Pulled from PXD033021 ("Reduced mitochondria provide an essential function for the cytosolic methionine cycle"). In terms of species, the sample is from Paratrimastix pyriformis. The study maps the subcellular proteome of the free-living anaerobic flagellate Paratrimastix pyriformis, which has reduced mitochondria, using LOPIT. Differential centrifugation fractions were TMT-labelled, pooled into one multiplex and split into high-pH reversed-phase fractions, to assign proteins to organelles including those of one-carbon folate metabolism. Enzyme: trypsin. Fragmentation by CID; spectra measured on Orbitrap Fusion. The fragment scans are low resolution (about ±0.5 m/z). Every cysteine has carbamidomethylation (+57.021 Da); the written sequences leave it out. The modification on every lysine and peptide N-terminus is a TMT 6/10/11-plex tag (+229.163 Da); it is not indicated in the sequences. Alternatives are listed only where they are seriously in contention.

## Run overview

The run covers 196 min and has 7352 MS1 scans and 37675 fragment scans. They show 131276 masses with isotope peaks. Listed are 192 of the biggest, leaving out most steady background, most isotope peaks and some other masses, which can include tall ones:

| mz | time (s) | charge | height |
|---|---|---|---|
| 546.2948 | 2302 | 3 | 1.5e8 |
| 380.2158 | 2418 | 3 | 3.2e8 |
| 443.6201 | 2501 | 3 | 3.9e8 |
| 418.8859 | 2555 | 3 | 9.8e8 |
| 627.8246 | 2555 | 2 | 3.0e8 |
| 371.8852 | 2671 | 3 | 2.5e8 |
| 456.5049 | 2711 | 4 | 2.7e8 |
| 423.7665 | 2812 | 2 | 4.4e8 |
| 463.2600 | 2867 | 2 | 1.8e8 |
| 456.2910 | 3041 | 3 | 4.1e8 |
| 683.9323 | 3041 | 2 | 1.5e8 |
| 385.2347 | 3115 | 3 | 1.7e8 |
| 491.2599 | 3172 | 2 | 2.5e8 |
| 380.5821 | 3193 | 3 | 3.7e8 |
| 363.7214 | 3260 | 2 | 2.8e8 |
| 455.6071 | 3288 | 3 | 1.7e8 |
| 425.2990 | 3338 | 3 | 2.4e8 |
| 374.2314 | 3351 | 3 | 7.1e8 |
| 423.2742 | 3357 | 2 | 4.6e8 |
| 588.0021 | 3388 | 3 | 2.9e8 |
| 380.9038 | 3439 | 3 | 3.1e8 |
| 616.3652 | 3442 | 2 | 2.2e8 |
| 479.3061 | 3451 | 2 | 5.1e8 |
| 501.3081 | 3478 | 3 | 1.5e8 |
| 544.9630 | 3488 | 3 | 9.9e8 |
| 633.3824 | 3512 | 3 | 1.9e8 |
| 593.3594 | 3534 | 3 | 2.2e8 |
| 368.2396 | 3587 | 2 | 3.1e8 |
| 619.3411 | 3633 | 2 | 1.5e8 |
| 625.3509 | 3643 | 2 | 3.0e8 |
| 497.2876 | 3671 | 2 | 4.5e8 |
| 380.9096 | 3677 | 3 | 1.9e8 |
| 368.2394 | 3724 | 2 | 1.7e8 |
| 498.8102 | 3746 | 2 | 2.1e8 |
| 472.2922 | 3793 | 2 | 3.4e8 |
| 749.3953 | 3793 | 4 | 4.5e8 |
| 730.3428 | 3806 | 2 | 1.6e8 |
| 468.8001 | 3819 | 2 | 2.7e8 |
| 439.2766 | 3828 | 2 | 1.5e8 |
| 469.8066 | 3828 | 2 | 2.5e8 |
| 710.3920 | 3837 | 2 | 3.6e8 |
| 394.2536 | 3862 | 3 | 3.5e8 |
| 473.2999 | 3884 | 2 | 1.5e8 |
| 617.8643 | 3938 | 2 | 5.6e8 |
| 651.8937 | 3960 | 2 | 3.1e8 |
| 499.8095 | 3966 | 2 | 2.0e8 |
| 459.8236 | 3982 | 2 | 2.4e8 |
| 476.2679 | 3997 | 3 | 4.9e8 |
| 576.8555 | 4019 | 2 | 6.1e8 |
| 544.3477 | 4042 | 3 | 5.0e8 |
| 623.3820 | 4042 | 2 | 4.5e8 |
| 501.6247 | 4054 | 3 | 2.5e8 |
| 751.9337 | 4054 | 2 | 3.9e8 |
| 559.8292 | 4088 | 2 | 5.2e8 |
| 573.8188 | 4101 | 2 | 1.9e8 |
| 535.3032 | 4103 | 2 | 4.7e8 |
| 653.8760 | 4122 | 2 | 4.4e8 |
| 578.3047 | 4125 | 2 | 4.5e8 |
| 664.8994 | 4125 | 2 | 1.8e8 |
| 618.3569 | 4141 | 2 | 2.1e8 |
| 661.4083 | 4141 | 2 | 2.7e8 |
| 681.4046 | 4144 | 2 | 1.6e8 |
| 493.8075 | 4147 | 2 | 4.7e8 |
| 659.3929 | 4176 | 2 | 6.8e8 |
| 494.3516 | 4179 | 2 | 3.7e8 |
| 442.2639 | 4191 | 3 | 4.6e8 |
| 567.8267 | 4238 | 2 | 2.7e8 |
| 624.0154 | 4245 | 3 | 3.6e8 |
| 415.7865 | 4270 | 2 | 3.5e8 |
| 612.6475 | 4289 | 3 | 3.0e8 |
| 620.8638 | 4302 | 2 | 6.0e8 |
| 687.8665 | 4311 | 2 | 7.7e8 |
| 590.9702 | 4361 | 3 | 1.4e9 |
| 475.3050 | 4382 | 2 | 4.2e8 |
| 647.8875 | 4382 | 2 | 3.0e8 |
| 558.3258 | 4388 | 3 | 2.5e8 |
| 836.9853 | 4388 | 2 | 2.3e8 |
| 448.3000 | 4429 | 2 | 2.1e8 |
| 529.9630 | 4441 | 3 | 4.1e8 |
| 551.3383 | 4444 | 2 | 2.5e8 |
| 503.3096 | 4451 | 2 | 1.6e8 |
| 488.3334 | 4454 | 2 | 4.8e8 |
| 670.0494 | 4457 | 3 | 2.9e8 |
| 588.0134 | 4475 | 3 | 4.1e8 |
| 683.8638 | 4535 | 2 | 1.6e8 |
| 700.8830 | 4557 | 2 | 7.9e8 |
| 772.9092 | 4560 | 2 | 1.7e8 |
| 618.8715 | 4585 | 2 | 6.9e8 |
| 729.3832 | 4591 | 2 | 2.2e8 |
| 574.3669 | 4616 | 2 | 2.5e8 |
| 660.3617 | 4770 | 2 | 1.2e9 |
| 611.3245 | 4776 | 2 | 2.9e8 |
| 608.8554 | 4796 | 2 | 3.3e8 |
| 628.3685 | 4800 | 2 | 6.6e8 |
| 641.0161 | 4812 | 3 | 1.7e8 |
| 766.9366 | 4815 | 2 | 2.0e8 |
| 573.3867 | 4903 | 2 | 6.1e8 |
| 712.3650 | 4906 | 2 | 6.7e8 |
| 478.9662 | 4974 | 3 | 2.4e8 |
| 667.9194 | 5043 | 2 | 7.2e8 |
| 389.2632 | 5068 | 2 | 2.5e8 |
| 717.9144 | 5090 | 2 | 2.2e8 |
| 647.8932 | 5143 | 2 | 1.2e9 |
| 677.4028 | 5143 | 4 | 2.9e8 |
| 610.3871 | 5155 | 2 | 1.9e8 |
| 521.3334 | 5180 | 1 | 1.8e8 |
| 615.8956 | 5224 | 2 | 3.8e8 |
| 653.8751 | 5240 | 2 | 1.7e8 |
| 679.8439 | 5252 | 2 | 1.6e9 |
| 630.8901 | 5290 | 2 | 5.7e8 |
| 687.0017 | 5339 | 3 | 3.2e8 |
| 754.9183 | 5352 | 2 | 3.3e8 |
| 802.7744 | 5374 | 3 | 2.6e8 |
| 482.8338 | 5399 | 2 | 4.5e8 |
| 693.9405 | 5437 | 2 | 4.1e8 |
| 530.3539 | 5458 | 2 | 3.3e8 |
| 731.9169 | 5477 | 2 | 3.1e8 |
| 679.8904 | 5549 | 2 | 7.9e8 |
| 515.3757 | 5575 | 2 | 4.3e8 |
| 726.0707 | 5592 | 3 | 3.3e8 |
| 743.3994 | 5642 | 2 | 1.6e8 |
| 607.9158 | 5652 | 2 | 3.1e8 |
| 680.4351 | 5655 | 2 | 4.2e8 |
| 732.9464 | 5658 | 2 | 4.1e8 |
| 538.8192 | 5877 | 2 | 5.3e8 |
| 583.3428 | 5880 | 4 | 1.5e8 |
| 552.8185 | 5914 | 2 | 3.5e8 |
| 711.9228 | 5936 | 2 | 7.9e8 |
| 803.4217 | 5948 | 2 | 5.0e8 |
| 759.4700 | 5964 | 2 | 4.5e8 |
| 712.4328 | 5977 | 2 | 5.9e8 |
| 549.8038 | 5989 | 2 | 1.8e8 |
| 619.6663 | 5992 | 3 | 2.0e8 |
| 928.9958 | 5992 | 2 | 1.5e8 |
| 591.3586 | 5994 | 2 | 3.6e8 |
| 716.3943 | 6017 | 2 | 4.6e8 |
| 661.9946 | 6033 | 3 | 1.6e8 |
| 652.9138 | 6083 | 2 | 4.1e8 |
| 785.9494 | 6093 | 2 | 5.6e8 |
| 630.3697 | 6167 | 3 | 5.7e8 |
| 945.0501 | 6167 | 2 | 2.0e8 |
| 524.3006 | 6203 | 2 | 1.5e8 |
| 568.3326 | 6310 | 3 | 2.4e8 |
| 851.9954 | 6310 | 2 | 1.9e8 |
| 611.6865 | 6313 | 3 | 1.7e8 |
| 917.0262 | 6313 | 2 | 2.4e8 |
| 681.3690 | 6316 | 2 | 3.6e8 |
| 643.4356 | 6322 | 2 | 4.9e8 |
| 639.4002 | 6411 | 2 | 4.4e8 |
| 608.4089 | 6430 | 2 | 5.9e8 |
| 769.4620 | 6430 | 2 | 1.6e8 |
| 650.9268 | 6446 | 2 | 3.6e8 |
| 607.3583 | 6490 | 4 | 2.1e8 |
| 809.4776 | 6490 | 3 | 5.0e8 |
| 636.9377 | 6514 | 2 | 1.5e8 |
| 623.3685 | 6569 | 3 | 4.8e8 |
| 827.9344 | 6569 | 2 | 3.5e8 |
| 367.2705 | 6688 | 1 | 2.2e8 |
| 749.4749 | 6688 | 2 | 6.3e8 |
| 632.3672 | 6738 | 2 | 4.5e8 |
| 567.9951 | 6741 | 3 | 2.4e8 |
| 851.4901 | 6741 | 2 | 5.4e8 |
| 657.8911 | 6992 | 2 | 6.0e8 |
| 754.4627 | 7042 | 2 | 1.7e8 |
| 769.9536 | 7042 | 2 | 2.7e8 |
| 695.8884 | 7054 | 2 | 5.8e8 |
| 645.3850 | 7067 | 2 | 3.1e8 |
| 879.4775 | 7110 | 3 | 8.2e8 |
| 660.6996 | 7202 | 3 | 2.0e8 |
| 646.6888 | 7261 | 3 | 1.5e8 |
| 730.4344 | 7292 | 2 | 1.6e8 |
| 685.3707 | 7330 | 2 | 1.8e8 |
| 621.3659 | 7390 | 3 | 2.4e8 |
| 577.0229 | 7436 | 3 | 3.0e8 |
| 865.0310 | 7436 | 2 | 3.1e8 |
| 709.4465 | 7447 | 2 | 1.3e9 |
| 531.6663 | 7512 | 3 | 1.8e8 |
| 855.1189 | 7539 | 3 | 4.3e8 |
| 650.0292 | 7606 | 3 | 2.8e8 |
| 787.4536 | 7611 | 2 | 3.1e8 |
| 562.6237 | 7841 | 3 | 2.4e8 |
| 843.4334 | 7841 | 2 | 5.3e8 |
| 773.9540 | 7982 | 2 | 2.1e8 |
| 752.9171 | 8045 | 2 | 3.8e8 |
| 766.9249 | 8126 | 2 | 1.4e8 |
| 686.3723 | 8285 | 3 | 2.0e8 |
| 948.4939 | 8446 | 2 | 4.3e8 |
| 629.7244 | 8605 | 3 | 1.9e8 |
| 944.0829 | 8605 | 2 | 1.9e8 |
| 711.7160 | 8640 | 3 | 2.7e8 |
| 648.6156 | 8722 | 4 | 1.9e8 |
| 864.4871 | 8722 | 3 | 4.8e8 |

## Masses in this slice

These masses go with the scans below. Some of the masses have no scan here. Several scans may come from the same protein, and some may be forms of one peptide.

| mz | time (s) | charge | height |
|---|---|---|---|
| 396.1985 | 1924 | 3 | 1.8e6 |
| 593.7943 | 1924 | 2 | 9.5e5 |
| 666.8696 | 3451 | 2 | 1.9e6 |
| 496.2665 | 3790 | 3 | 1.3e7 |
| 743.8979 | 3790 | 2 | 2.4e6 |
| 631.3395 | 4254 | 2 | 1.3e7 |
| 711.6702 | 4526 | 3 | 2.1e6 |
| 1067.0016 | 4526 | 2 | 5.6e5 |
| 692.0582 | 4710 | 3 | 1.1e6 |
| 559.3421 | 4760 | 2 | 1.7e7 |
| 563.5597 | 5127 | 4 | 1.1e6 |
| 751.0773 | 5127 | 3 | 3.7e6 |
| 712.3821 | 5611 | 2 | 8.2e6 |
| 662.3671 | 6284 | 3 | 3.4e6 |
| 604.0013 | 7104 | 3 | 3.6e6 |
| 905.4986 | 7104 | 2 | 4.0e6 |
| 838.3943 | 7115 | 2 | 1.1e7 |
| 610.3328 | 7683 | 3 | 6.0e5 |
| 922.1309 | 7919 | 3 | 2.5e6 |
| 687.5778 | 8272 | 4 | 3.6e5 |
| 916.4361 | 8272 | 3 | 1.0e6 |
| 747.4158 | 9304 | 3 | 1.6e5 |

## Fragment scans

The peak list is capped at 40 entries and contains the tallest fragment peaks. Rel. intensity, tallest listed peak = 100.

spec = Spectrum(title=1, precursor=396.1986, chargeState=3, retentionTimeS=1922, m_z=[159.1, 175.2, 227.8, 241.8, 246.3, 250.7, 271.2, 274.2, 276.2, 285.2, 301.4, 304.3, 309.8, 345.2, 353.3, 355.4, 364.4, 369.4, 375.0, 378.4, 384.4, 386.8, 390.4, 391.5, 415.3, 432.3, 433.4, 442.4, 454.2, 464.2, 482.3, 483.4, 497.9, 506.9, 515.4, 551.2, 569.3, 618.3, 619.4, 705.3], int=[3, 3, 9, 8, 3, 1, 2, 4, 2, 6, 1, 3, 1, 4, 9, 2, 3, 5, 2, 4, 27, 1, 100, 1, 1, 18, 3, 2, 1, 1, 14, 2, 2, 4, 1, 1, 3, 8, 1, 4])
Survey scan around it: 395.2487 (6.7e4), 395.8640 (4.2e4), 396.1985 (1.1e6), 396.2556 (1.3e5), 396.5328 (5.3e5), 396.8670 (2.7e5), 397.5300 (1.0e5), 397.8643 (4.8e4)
Best match: DHSWQER (almost certain)
Protein: Hydrogenase maturase HydE (PAPYR_4383, M4QSW6)
Peak assignments: Imm-W at 159.1, y1 at 175.2, b2(2+) at 241.8, b3(2+) at 285.2, y2 at 304.3, b1 at 345.2, y5(2+) at 353.3, b4-H2O(2+) at 369.4, b4(2+) at 378.4, precursor-H2O(3+) at 390.4, y3 at 432.3, y3 M+1 at 433.4, b2 at 482.3, b2 M+1 at 483.4, b6-H2O(2+) at 497.9, b6(2+) at 506.9, b3 at 569.3, y4 at 618.3, y4 M+1 at 619.4, y5 at 705.3

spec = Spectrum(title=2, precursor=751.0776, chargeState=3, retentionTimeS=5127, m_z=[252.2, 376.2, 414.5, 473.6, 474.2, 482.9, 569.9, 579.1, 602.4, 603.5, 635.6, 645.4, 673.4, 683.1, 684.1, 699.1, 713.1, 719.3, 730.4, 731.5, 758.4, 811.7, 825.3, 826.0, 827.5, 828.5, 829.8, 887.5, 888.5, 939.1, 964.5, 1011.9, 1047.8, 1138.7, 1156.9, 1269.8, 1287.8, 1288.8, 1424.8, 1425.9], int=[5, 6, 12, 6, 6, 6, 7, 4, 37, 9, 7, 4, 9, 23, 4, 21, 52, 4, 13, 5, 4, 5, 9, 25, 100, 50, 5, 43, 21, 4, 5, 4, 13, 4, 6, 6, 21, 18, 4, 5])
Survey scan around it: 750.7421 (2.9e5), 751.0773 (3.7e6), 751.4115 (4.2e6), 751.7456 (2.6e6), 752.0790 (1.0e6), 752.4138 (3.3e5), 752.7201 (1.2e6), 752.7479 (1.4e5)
Best match: GASLSIEPATMHPGAPEK (almost certain)
Protein: Plant auxin-responsive GH3 (PAPYR_1798, A0ABQ8UVT7)
Peak assignments: y1 at 376.2, y6(2+) at 414.5, y7(2+) at 482.9, b10-H2O(2+) at 569.9, b10(2+) at 579.1, y3 at 602.4, y3 M+1 at 603.5, b11-H2O(2+) at 635.6, b5 at 645.4, y4 at 673.4, y11(2+) at 683.1, b12(2+) at 713.1, y5 at 730.4, y5 M+1 at 731.5, b6 at 758.4, b15(2+) at 825.3, y6 at 827.5, y6 M+1 at 828.5, b7 at 887.5, b7 M+1 at 888.5, y7 at 964.5, b10-H2O at 1138.7, b11 at 1287.8, b11 M+1 at 1288.8, b12 at 1424.8

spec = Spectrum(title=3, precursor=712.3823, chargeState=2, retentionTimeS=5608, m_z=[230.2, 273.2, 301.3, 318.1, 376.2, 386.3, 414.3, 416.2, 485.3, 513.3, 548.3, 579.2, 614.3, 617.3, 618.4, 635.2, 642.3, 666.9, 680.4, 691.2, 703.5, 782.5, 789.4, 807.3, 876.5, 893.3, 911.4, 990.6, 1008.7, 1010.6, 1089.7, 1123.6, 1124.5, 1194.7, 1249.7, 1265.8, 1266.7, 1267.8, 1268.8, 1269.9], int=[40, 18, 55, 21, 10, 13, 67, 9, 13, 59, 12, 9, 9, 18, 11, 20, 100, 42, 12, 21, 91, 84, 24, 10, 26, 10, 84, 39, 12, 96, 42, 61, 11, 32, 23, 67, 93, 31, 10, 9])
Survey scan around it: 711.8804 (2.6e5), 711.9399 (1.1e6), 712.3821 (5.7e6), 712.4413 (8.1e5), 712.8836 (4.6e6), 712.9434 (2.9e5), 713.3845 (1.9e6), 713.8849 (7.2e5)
Best match: ALVEFSNVCR (almost certain)
Protein: Hydrogenase maturase HydE (PAPYR_4383, M4QSW6)
Peak assignments: a1 at 273.2, b1 at 301.3, y2-NH3 or y5(2+) at 318.1, a2 at 386.3, b2 at 414.3, y3-H2O at 416.2, a3 at 485.3, b3 at 513.3, y4 at 548.3, a4 at 614.3, y5-H2O at 617.3, y5 at 635.2, b4 at 642.3, precursor-H2O(2+) at 703.5, y6 at 782.5, b5 at 789.4, b6 at 876.5, y7-H2O at 893.3, y7 at 911.4, b7 at 990.6, y8 at 1010.6, b8 at 1089.7, y9 at 1123.6, y9 M+1 at 1124.5, b9 at 1249.7

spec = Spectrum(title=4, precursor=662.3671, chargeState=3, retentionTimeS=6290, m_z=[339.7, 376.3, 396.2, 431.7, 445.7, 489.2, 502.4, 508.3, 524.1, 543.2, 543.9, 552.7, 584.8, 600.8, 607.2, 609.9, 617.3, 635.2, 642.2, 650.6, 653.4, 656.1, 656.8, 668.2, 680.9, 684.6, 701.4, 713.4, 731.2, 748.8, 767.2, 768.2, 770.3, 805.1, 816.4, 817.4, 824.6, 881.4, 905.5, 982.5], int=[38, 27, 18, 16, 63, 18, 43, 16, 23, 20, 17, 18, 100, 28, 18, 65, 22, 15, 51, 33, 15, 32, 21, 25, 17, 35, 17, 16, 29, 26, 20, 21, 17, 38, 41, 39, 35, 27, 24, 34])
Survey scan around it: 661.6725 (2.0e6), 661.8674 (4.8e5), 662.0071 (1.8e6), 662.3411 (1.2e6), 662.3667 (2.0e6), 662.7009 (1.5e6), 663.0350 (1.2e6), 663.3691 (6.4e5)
Best match: RYEIVLTNVCGLYR (almost certain)
Protein: Plant auxin-responsive GH3 (PAPYR_1798, A0ABQ8UVT7)
Peak assignments: b3(2+) at 339.7, b4(2+) at 396.2, b5(2+) at 445.7, b6(2+) at 502.4, y4 at 508.3, b7(2+) at 552.7, b8-H2O(2+) at 600.8, b8(2+) at 609.9, y5 at 668.2, y6 at 767.2, b11(2+) at 768.2, b12(2+) at 824.6, y7 at 881.4, y8 at 982.5

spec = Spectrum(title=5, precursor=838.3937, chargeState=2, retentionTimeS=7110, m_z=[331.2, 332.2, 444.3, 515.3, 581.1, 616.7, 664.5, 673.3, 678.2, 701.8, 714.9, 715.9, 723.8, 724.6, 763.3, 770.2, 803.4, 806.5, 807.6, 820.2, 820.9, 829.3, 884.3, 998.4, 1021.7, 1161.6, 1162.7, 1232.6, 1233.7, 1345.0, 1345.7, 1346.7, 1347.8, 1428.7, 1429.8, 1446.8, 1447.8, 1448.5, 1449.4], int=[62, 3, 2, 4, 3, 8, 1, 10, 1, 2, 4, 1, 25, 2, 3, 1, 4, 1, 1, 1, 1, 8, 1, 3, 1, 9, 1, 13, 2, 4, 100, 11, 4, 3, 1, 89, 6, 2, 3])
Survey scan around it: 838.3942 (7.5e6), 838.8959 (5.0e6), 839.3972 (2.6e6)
Best match: YFDDNNYAITPN (almost certain)
Protein: Plant auxin-responsive GH3 (PAPYR_1798, A0ABQ8UVT7)
Peak assignments: y3 at 331.2, y4 at 444.3, y5 at 515.3, precursor-H2O(2+) at 829.3, b6 at 998.4, b7 at 1161.6, b7 M+1 at 1162.7, b8 at 1232.6, b8 M+1 at 1233.7, b9 at 1345.7, b9 M+1 at 1346.7, b10-H2O at 1428.7, b10 at 1446.8, b10 M+1 at 1447.8

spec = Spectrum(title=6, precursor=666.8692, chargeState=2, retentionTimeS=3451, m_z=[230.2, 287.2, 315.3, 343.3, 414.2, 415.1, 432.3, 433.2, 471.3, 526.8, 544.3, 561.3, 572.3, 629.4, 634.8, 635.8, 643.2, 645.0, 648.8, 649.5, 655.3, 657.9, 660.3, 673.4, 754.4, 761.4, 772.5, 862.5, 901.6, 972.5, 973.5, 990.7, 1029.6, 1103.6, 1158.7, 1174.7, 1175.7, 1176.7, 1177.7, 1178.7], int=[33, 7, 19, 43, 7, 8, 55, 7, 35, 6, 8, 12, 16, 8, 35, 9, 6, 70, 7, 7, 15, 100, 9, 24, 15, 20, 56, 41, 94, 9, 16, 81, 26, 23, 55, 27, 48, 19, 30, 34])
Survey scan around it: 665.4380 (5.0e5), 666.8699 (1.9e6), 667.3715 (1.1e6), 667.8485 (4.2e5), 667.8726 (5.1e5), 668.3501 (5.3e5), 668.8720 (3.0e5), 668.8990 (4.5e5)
Best match: LQTTVEQER (almost certain)
Protein: Dynein regulatory complex protein 10 (PAPYR_11157, A0ABQ8U687)
Peak assignments: y2-NH3 at 287.2, a1 at 315.3, b1 at 343.3, y3-H2O at 414.2, y3-NH3 at 415.1, y3 at 432.3, y3 M+1 at 433.2, b2 at 471.3, y4 at 561.3, b3 at 572.3, y5-NH3 at 643.2, b4-H2O at 655.3, precursor-H2O(2+) at 657.9, y5 at 660.3, b4 at 673.4, b5-H2O at 754.4, y6 at 761.4, b5 at 772.5, y7 at 862.5, b6 at 901.6, y8-H2O at 972.5, y8-NH3 at 973.5, y8 at 990.7, b7 at 1029.6, b8 at 1158.7

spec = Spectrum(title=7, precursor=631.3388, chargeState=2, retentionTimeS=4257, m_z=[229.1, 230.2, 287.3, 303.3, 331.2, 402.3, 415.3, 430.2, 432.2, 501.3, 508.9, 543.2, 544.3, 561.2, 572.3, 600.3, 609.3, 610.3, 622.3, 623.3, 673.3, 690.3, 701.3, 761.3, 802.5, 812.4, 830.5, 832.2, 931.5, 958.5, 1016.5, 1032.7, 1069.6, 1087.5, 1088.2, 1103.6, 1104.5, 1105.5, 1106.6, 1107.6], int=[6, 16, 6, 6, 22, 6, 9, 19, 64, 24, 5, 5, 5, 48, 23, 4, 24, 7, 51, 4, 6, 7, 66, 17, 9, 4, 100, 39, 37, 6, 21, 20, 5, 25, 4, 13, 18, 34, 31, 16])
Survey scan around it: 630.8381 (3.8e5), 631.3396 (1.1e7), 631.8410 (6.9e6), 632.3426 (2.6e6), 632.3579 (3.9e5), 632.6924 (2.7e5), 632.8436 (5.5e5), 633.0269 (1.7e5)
Best match: TVAAEEWAR (almost certain)
Protein: Twinfilin (PAPYR_4858, A0ABQ8UPP7)
Peak assignments: y2-NH3 at 229.1, a1 at 303.3, b1 at 331.2, a2 at 402.3, b2 at 430.2, y3 at 432.2, b3 at 501.3, y4-H2O at 543.2, y4 at 561.2, b4 at 572.3, precursor-H2O(2+) at 622.3, y5 at 690.3, b5 at 701.3, y6 at 761.3, a6 at 802.5, b6-H2O at 812.4, b6 at 830.5, y7 at 832.2, y8 at 931.5, b7 at 1016.5, b8-H2O at 1069.6, b8 at 1087.5

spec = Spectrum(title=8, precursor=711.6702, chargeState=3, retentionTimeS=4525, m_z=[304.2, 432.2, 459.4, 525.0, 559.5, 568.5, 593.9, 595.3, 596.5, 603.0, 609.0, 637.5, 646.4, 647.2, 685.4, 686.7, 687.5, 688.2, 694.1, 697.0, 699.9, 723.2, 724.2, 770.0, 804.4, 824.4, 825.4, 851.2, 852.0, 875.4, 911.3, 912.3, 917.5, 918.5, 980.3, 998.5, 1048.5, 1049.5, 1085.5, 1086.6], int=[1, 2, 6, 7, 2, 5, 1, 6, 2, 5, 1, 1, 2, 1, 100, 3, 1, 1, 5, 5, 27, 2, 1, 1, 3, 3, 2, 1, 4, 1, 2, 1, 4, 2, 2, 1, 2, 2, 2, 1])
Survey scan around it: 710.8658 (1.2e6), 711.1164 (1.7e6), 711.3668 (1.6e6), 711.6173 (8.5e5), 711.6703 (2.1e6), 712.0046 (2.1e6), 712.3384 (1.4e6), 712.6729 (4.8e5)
Best match: TTEDQLMSSSTQYQER (highly likely)
Protein: Plant auxin-responsive GH3 (PAPYR_1798, A0ABQ8UVT7)
Peak assignments: b8-H2O(2+) at 559.5, b8(2+) at 568.5, y4 at 595.3, b10-H2O(2+) at 646.4, b11-H2O(2+) at 697.0, b5 at 804.4, y6 at 824.4, y6 M+1 at 825.4, b6 at 917.5, b6 M+1 at 918.5, y8 at 998.5, y9 at 1085.5

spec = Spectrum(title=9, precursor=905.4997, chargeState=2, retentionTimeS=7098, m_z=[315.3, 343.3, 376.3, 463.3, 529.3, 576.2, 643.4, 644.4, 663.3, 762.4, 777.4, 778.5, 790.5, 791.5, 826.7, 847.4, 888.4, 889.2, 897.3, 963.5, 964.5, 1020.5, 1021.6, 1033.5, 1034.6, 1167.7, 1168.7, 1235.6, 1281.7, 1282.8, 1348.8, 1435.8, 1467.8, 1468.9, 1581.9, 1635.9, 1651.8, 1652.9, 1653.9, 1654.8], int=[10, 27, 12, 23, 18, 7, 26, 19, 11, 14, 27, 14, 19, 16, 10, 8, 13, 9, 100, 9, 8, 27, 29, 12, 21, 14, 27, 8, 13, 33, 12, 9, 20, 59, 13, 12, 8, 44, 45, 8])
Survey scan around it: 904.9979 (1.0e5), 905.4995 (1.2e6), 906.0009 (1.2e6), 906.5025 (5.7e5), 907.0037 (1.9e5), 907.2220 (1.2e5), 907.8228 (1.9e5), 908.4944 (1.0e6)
Best match: IWNFGGENSLSK (almost certain)
Protein: Hydrogenase maturase HydE (PAPYR_4383, M4QSW6)
Peak assignments: a1 at 315.3, b1 at 343.3, y1 at 376.3, y2 at 463.3, b2 at 529.3, b3 at 643.4, y4 at 663.3, a4 at 762.4, y5 at 777.4, y5 M+1 at 778.5, b4 at 790.5, b5 at 847.4, y7 at 963.5, y8 at 1020.5, b7 at 1033.5, y9 at 1167.7, y10 at 1281.7, y11 at 1467.8

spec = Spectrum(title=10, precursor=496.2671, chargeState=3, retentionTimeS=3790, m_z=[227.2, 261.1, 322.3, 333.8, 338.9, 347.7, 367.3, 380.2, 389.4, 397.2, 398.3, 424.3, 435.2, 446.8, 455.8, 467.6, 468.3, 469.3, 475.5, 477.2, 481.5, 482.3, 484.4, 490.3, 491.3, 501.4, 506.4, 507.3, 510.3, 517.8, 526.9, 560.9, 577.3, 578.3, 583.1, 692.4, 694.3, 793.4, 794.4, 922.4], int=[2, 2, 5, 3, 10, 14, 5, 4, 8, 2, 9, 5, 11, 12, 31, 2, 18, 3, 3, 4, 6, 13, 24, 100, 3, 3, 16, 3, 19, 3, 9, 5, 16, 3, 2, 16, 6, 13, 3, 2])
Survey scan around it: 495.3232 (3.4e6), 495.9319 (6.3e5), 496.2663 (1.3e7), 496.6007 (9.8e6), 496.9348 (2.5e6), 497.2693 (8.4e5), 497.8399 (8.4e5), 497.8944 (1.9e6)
Best match: HTPETDAALFR (almost certain)
Protein: Hydrogenase maturase HydE (PAPYR_4383, M4QSW6)
Peak assignments: y2 at 322.3, b4(2+) at 347.7, b1 at 367.3, b5-H2O(2+) at 389.4, y7(2+) at 397.2, b5(2+) at 398.3, y3 at 435.2, b6-H2O(2+) at 446.8, b6(2+) at 455.8, b2 at 468.3, b2 M+1 at 469.3, b7-H2O(2+) at 482.3, precursor-H2O(3+) at 490.3, y9-H2O(2+) at 501.4, y4 at 506.4, y4 M+1 at 507.3, y9(2+) at 510.3, b8-H2O(2+) at 517.8, b8(2+) at 526.9, y10(2+) at 560.9, y5 at 577.3, y5 M+1 at 578.3, y6 at 692.4, b4 at 694.3, y7 at 793.4, y7 M+1 at 794.4, y8 at 922.4

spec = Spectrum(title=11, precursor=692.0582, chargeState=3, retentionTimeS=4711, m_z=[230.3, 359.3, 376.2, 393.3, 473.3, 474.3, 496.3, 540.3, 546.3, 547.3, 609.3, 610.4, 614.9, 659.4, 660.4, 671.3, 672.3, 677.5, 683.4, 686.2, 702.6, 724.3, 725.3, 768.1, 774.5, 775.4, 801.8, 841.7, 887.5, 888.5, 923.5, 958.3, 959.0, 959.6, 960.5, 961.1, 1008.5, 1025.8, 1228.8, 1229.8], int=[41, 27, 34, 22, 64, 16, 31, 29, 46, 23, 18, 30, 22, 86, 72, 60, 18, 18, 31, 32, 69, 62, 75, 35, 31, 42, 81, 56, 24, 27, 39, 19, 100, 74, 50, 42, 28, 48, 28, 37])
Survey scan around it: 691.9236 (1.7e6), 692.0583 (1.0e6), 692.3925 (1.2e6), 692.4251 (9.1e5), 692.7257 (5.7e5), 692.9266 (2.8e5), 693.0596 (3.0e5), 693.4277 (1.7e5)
Best match: YFMPSSGTSGKPK (almost certain)
Protein: Plant auxin-responsive GH3 (PAPYR_1798, A0ABQ8UVT7)
Peak assignments: y1-NH3 or y6(3+) at 359.3, y1 at 376.2, b1 at 393.3, y2 at 473.3, y2 M+1 at 474.3, b2 at 540.3, y8(2+) at 610.4, b3 at 671.3, b3 M+1 at 672.3, precursor-H2O(3+) at 686.2, y10(2+) at 702.6, y11(2+) at 768.1, b11(2+) at 801.8, y12(2+) at 841.7, y4 at 887.5

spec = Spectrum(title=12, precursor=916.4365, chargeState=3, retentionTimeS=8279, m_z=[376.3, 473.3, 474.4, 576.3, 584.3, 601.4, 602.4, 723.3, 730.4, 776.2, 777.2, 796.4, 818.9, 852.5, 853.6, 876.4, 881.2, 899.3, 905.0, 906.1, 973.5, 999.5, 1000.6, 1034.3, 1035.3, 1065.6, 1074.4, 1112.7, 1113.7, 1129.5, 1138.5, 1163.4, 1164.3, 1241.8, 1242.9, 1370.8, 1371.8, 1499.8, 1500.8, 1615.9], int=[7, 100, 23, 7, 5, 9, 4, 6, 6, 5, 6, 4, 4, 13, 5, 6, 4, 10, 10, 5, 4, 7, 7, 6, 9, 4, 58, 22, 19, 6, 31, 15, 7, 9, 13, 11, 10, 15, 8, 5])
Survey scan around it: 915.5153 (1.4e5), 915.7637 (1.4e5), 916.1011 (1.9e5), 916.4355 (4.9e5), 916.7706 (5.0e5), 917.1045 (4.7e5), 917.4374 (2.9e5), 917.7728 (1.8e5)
Best match: QAFFEFIEEEDCDQEQPK (almost certain)
Protein: Plant auxin-responsive GH3 (PAPYR_1798, A0ABQ8UVT7)
Peak assignments: y1 at 376.3, y2 at 473.3, y2 M+1 at 474.4, b3 at 576.3, y3 at 601.4, y3 M+1 at 602.4, y4 at 730.4, b5 at 852.5, b5 M+1 at 853.6, y6 at 973.5, b6 at 999.5, b15(2+) at 1074.4, b7 at 1112.7, b7 M+1 at 1113.7, b16(2+) at 1138.5, b8 at 1241.8, b9 at 1370.8, b9 M+1 at 1371.8, b10 at 1499.8, b10 M+1 at 1500.8

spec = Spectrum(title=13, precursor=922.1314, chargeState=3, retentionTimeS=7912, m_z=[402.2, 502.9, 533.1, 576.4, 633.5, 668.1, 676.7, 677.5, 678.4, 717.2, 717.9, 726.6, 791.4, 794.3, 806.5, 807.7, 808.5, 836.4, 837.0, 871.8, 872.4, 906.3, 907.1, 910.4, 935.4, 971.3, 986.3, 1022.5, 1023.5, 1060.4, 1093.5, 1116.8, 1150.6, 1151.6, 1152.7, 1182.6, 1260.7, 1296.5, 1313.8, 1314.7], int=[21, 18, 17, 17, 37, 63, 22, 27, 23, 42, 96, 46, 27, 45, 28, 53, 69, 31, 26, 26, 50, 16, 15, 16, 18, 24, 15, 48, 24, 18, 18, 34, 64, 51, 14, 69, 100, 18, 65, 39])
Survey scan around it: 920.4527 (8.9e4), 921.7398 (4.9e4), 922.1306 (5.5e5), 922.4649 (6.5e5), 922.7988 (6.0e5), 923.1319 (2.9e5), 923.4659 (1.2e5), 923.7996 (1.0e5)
Best match: DHLQAPIFNSVYGASECIMGVAR (almost certain)
Protein: Plant auxin-responsive GH3 (PAPYR_1798, A0ABQ8UVT7)
Peak assignments: y4 at 402.2, b7(2+) at 502.9, y5 at 533.1, b9(2+) at 633.5, b11(2+) at 726.6, b5 at 794.3, y7 at 806.5, y15(2+) or y22(3+) at 807.7, b13(2+) at 836.4, b14(2+) at 872.4, y8 at 935.4, y18(2+) at 986.3, y9 at 1022.5, y9 M+1 at 1023.5, b17(2+) at 1060.4, y10 at 1093.5, b18(2+) at 1116.8, y11 at 1150.6, y12 at 1313.8, y12 M+1 at 1314.7

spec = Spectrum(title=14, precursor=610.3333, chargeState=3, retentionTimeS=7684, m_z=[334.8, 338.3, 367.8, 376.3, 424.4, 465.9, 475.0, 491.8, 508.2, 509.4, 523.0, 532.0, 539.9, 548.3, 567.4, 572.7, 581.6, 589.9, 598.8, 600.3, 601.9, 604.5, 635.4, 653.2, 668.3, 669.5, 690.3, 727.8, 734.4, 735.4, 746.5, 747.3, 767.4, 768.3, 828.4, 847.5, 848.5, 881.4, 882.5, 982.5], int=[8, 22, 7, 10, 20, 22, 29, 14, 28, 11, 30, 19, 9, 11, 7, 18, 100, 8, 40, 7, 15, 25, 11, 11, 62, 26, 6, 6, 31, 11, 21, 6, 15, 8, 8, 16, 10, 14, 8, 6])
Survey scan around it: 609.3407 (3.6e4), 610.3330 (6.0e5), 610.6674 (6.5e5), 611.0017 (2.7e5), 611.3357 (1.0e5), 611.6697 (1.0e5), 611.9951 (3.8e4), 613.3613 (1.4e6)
Relative to scan 4, the neutral mass is about 156.10 Da lighter. The peaks in common include that scan's y4, y5, y6, y7 and y8. Shifted by that mass, divided by the ion's charge: that scan's b5(2+) to 367.8 (b4(2+) here), b6(2+) to 424.4 (b5(2+) here), b7(2+) to 475.0 (b6(2+) here), b8(2+) to 532.0 (b7(2+) here), b12(2+) to 746.5 (b11(2+) here).
Best match: YEIVLTNVCGLYR (almost certain)
Protein: Plant auxin-responsive GH3 (PAPYR_1798, A0ABQ8UVT7)
Peak assignments: y5(2+) at 334.8, b4(2+) at 367.8, b5(2+) at 424.4, b6-H2O(2+) at 465.9, b6(2+) at 475.0, y8(2+) at 491.8, y4 at 508.2, b7-H2O(2+) at 523.0, b7(2+) at 532.0, y9(2+) at 548.3, b8(2+) at 581.6, precursor-H2O(3+) at 604.5, b3 at 635.4, y5 at 668.3, b4 at 734.4, b4 M+1 at 735.4, b11(2+) at 746.5, y6 at 767.4, y6 M+1 at 768.3, b12(2+) at 828.4, b5 at 847.5, b5 M+1 at 848.5, y7 at 881.4, y7 M+1 at 882.5, y8 at 982.5

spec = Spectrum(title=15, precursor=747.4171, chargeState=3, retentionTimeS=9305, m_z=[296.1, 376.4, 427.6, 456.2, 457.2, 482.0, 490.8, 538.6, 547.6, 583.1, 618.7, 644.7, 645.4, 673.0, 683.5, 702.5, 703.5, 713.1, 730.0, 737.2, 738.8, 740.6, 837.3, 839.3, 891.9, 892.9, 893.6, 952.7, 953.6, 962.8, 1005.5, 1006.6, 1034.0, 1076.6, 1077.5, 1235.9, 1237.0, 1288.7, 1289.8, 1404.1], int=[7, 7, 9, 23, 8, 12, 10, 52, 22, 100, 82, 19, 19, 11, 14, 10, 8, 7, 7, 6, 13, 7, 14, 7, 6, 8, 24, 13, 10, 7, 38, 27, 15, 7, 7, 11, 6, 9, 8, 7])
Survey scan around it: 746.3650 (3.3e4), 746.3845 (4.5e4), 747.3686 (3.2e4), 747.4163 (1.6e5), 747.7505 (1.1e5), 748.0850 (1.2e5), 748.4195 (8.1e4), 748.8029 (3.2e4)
Best match: none found

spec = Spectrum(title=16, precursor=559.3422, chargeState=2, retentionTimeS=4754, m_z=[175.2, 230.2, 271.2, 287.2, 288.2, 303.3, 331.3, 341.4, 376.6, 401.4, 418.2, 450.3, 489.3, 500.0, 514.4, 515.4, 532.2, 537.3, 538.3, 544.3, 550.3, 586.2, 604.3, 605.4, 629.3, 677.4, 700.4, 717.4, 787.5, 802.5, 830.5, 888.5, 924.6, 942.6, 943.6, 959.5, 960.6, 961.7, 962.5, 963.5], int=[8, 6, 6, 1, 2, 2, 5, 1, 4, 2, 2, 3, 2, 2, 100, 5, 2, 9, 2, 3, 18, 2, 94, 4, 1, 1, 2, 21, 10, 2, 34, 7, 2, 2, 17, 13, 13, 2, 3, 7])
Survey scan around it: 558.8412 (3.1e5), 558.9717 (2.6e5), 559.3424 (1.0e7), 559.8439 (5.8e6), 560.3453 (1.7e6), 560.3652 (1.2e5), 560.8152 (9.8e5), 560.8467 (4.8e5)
Best match: TSADLIIR (almost certain)
Protein: Plant auxin-responsive GH3 (PAPYR_1798, A0ABQ8UVT7)
Peak assignments: y1 at 175.2, y2-NH3 at 271.2, y2 at 288.2, a1 at 303.3, b1 at 331.3, b2 at 418.2, b3 at 489.3, y4 at 514.4, y4 M+1 at 515.4, precursor-H2O(2+) at 550.3, b4 at 604.3, b4 M+1 at 605.4, b5 at 717.4, y7 at 787.5, b6 at 830.5, b7 at 943.6

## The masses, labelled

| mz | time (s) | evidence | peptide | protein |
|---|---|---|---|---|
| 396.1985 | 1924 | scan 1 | DHSWQER | Hydrogenase maturase HydE (M4QSW6) |
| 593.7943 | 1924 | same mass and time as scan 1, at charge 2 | DHSWQER | Hydrogenase maturase HydE (M4QSW6) |
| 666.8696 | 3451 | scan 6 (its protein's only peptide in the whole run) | LQTTVEQER | Dynein regulatory complex protein 10 (A0ABQ8U687) (rests on one peptide) |
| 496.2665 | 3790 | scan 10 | HTPETDAALFR | Hydrogenase maturase HydE (M4QSW6) |
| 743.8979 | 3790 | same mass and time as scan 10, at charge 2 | HTPETDAALFR | Hydrogenase maturase HydE (M4QSW6) |
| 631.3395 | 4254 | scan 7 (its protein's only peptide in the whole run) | TVAAEEWAR | Twinfilin (A0ABQ8UPP7) (rests on one peptide) |
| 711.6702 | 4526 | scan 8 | TTEDQLMSSSTQYQER | Plant auxin-responsive GH3 (A0ABQ8UVT7) |
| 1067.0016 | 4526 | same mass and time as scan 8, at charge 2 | TTEDQLMSSSTQYQER | Plant auxin-responsive GH3 (A0ABQ8UVT7) |
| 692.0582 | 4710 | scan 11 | YFMPSSGTSGKPK | Plant auxin-responsive GH3 (A0ABQ8UVT7) |
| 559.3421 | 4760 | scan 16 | TSADLIIR | Plant auxin-responsive GH3 (A0ABQ8UVT7) |
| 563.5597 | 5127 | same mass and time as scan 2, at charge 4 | GASLSIEPATMHPGAPEK | Plant auxin-responsive GH3 (A0ABQ8UVT7) |
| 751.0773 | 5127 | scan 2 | GASLSIEPATMHPGAPEK | Plant auxin-responsive GH3 (A0ABQ8UVT7) |
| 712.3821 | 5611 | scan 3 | ALVEFSNVCR | Hydrogenase maturase HydE (M4QSW6) |
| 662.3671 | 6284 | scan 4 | RYEIVLTNVCGLYR | Plant auxin-responsive GH3 (A0ABQ8UVT7) |
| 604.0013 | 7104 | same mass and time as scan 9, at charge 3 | IWNFGGENSLSK | Hydrogenase maturase HydE (M4QSW6) |
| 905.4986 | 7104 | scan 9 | IWNFGGENSLSK | Hydrogenase maturase HydE (M4QSW6) |
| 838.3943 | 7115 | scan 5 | YFDDNNYAITPN | Plant auxin-responsive GH3 (A0ABQ8UVT7) |
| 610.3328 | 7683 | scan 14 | YEIVLTNVCGLYR | Plant auxin-responsive GH3 (A0ABQ8UVT7) |
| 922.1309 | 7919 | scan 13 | DHLQAPIFNSVYGASECIMGVAR | Plant auxin-responsive GH3 (A0ABQ8UVT7) |
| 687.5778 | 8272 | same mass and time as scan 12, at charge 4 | QAFFEFIEEEDCDQEQPK | Plant auxin-responsive GH3 (A0ABQ8UVT7) |
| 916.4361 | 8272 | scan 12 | QAFFEFIEEEDCDQEQPK | Plant auxin-responsive GH3 (A0ABQ8UVT7) |
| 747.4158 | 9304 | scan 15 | unknown | - |

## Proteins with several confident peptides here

- Scans 1, 3, 9 and 10: 4 peptides of Hydrogenase maturase HydE (PAPYR_4383, M4QSW6). These scans cover residues 49-60, 84-94, 112-121 and 236-242 of its 458 residues.
- Scans 2, 4, 5, 8, 11, 12, 13, 14 and 16: 9 peptides of Plant auxin-responsive GH3 (PAPYR_1798, A0ABQ8UVT7). These scans cover residues 112-124, 334-394, 406-419, 454-469 and 601-618 of its 621 residues.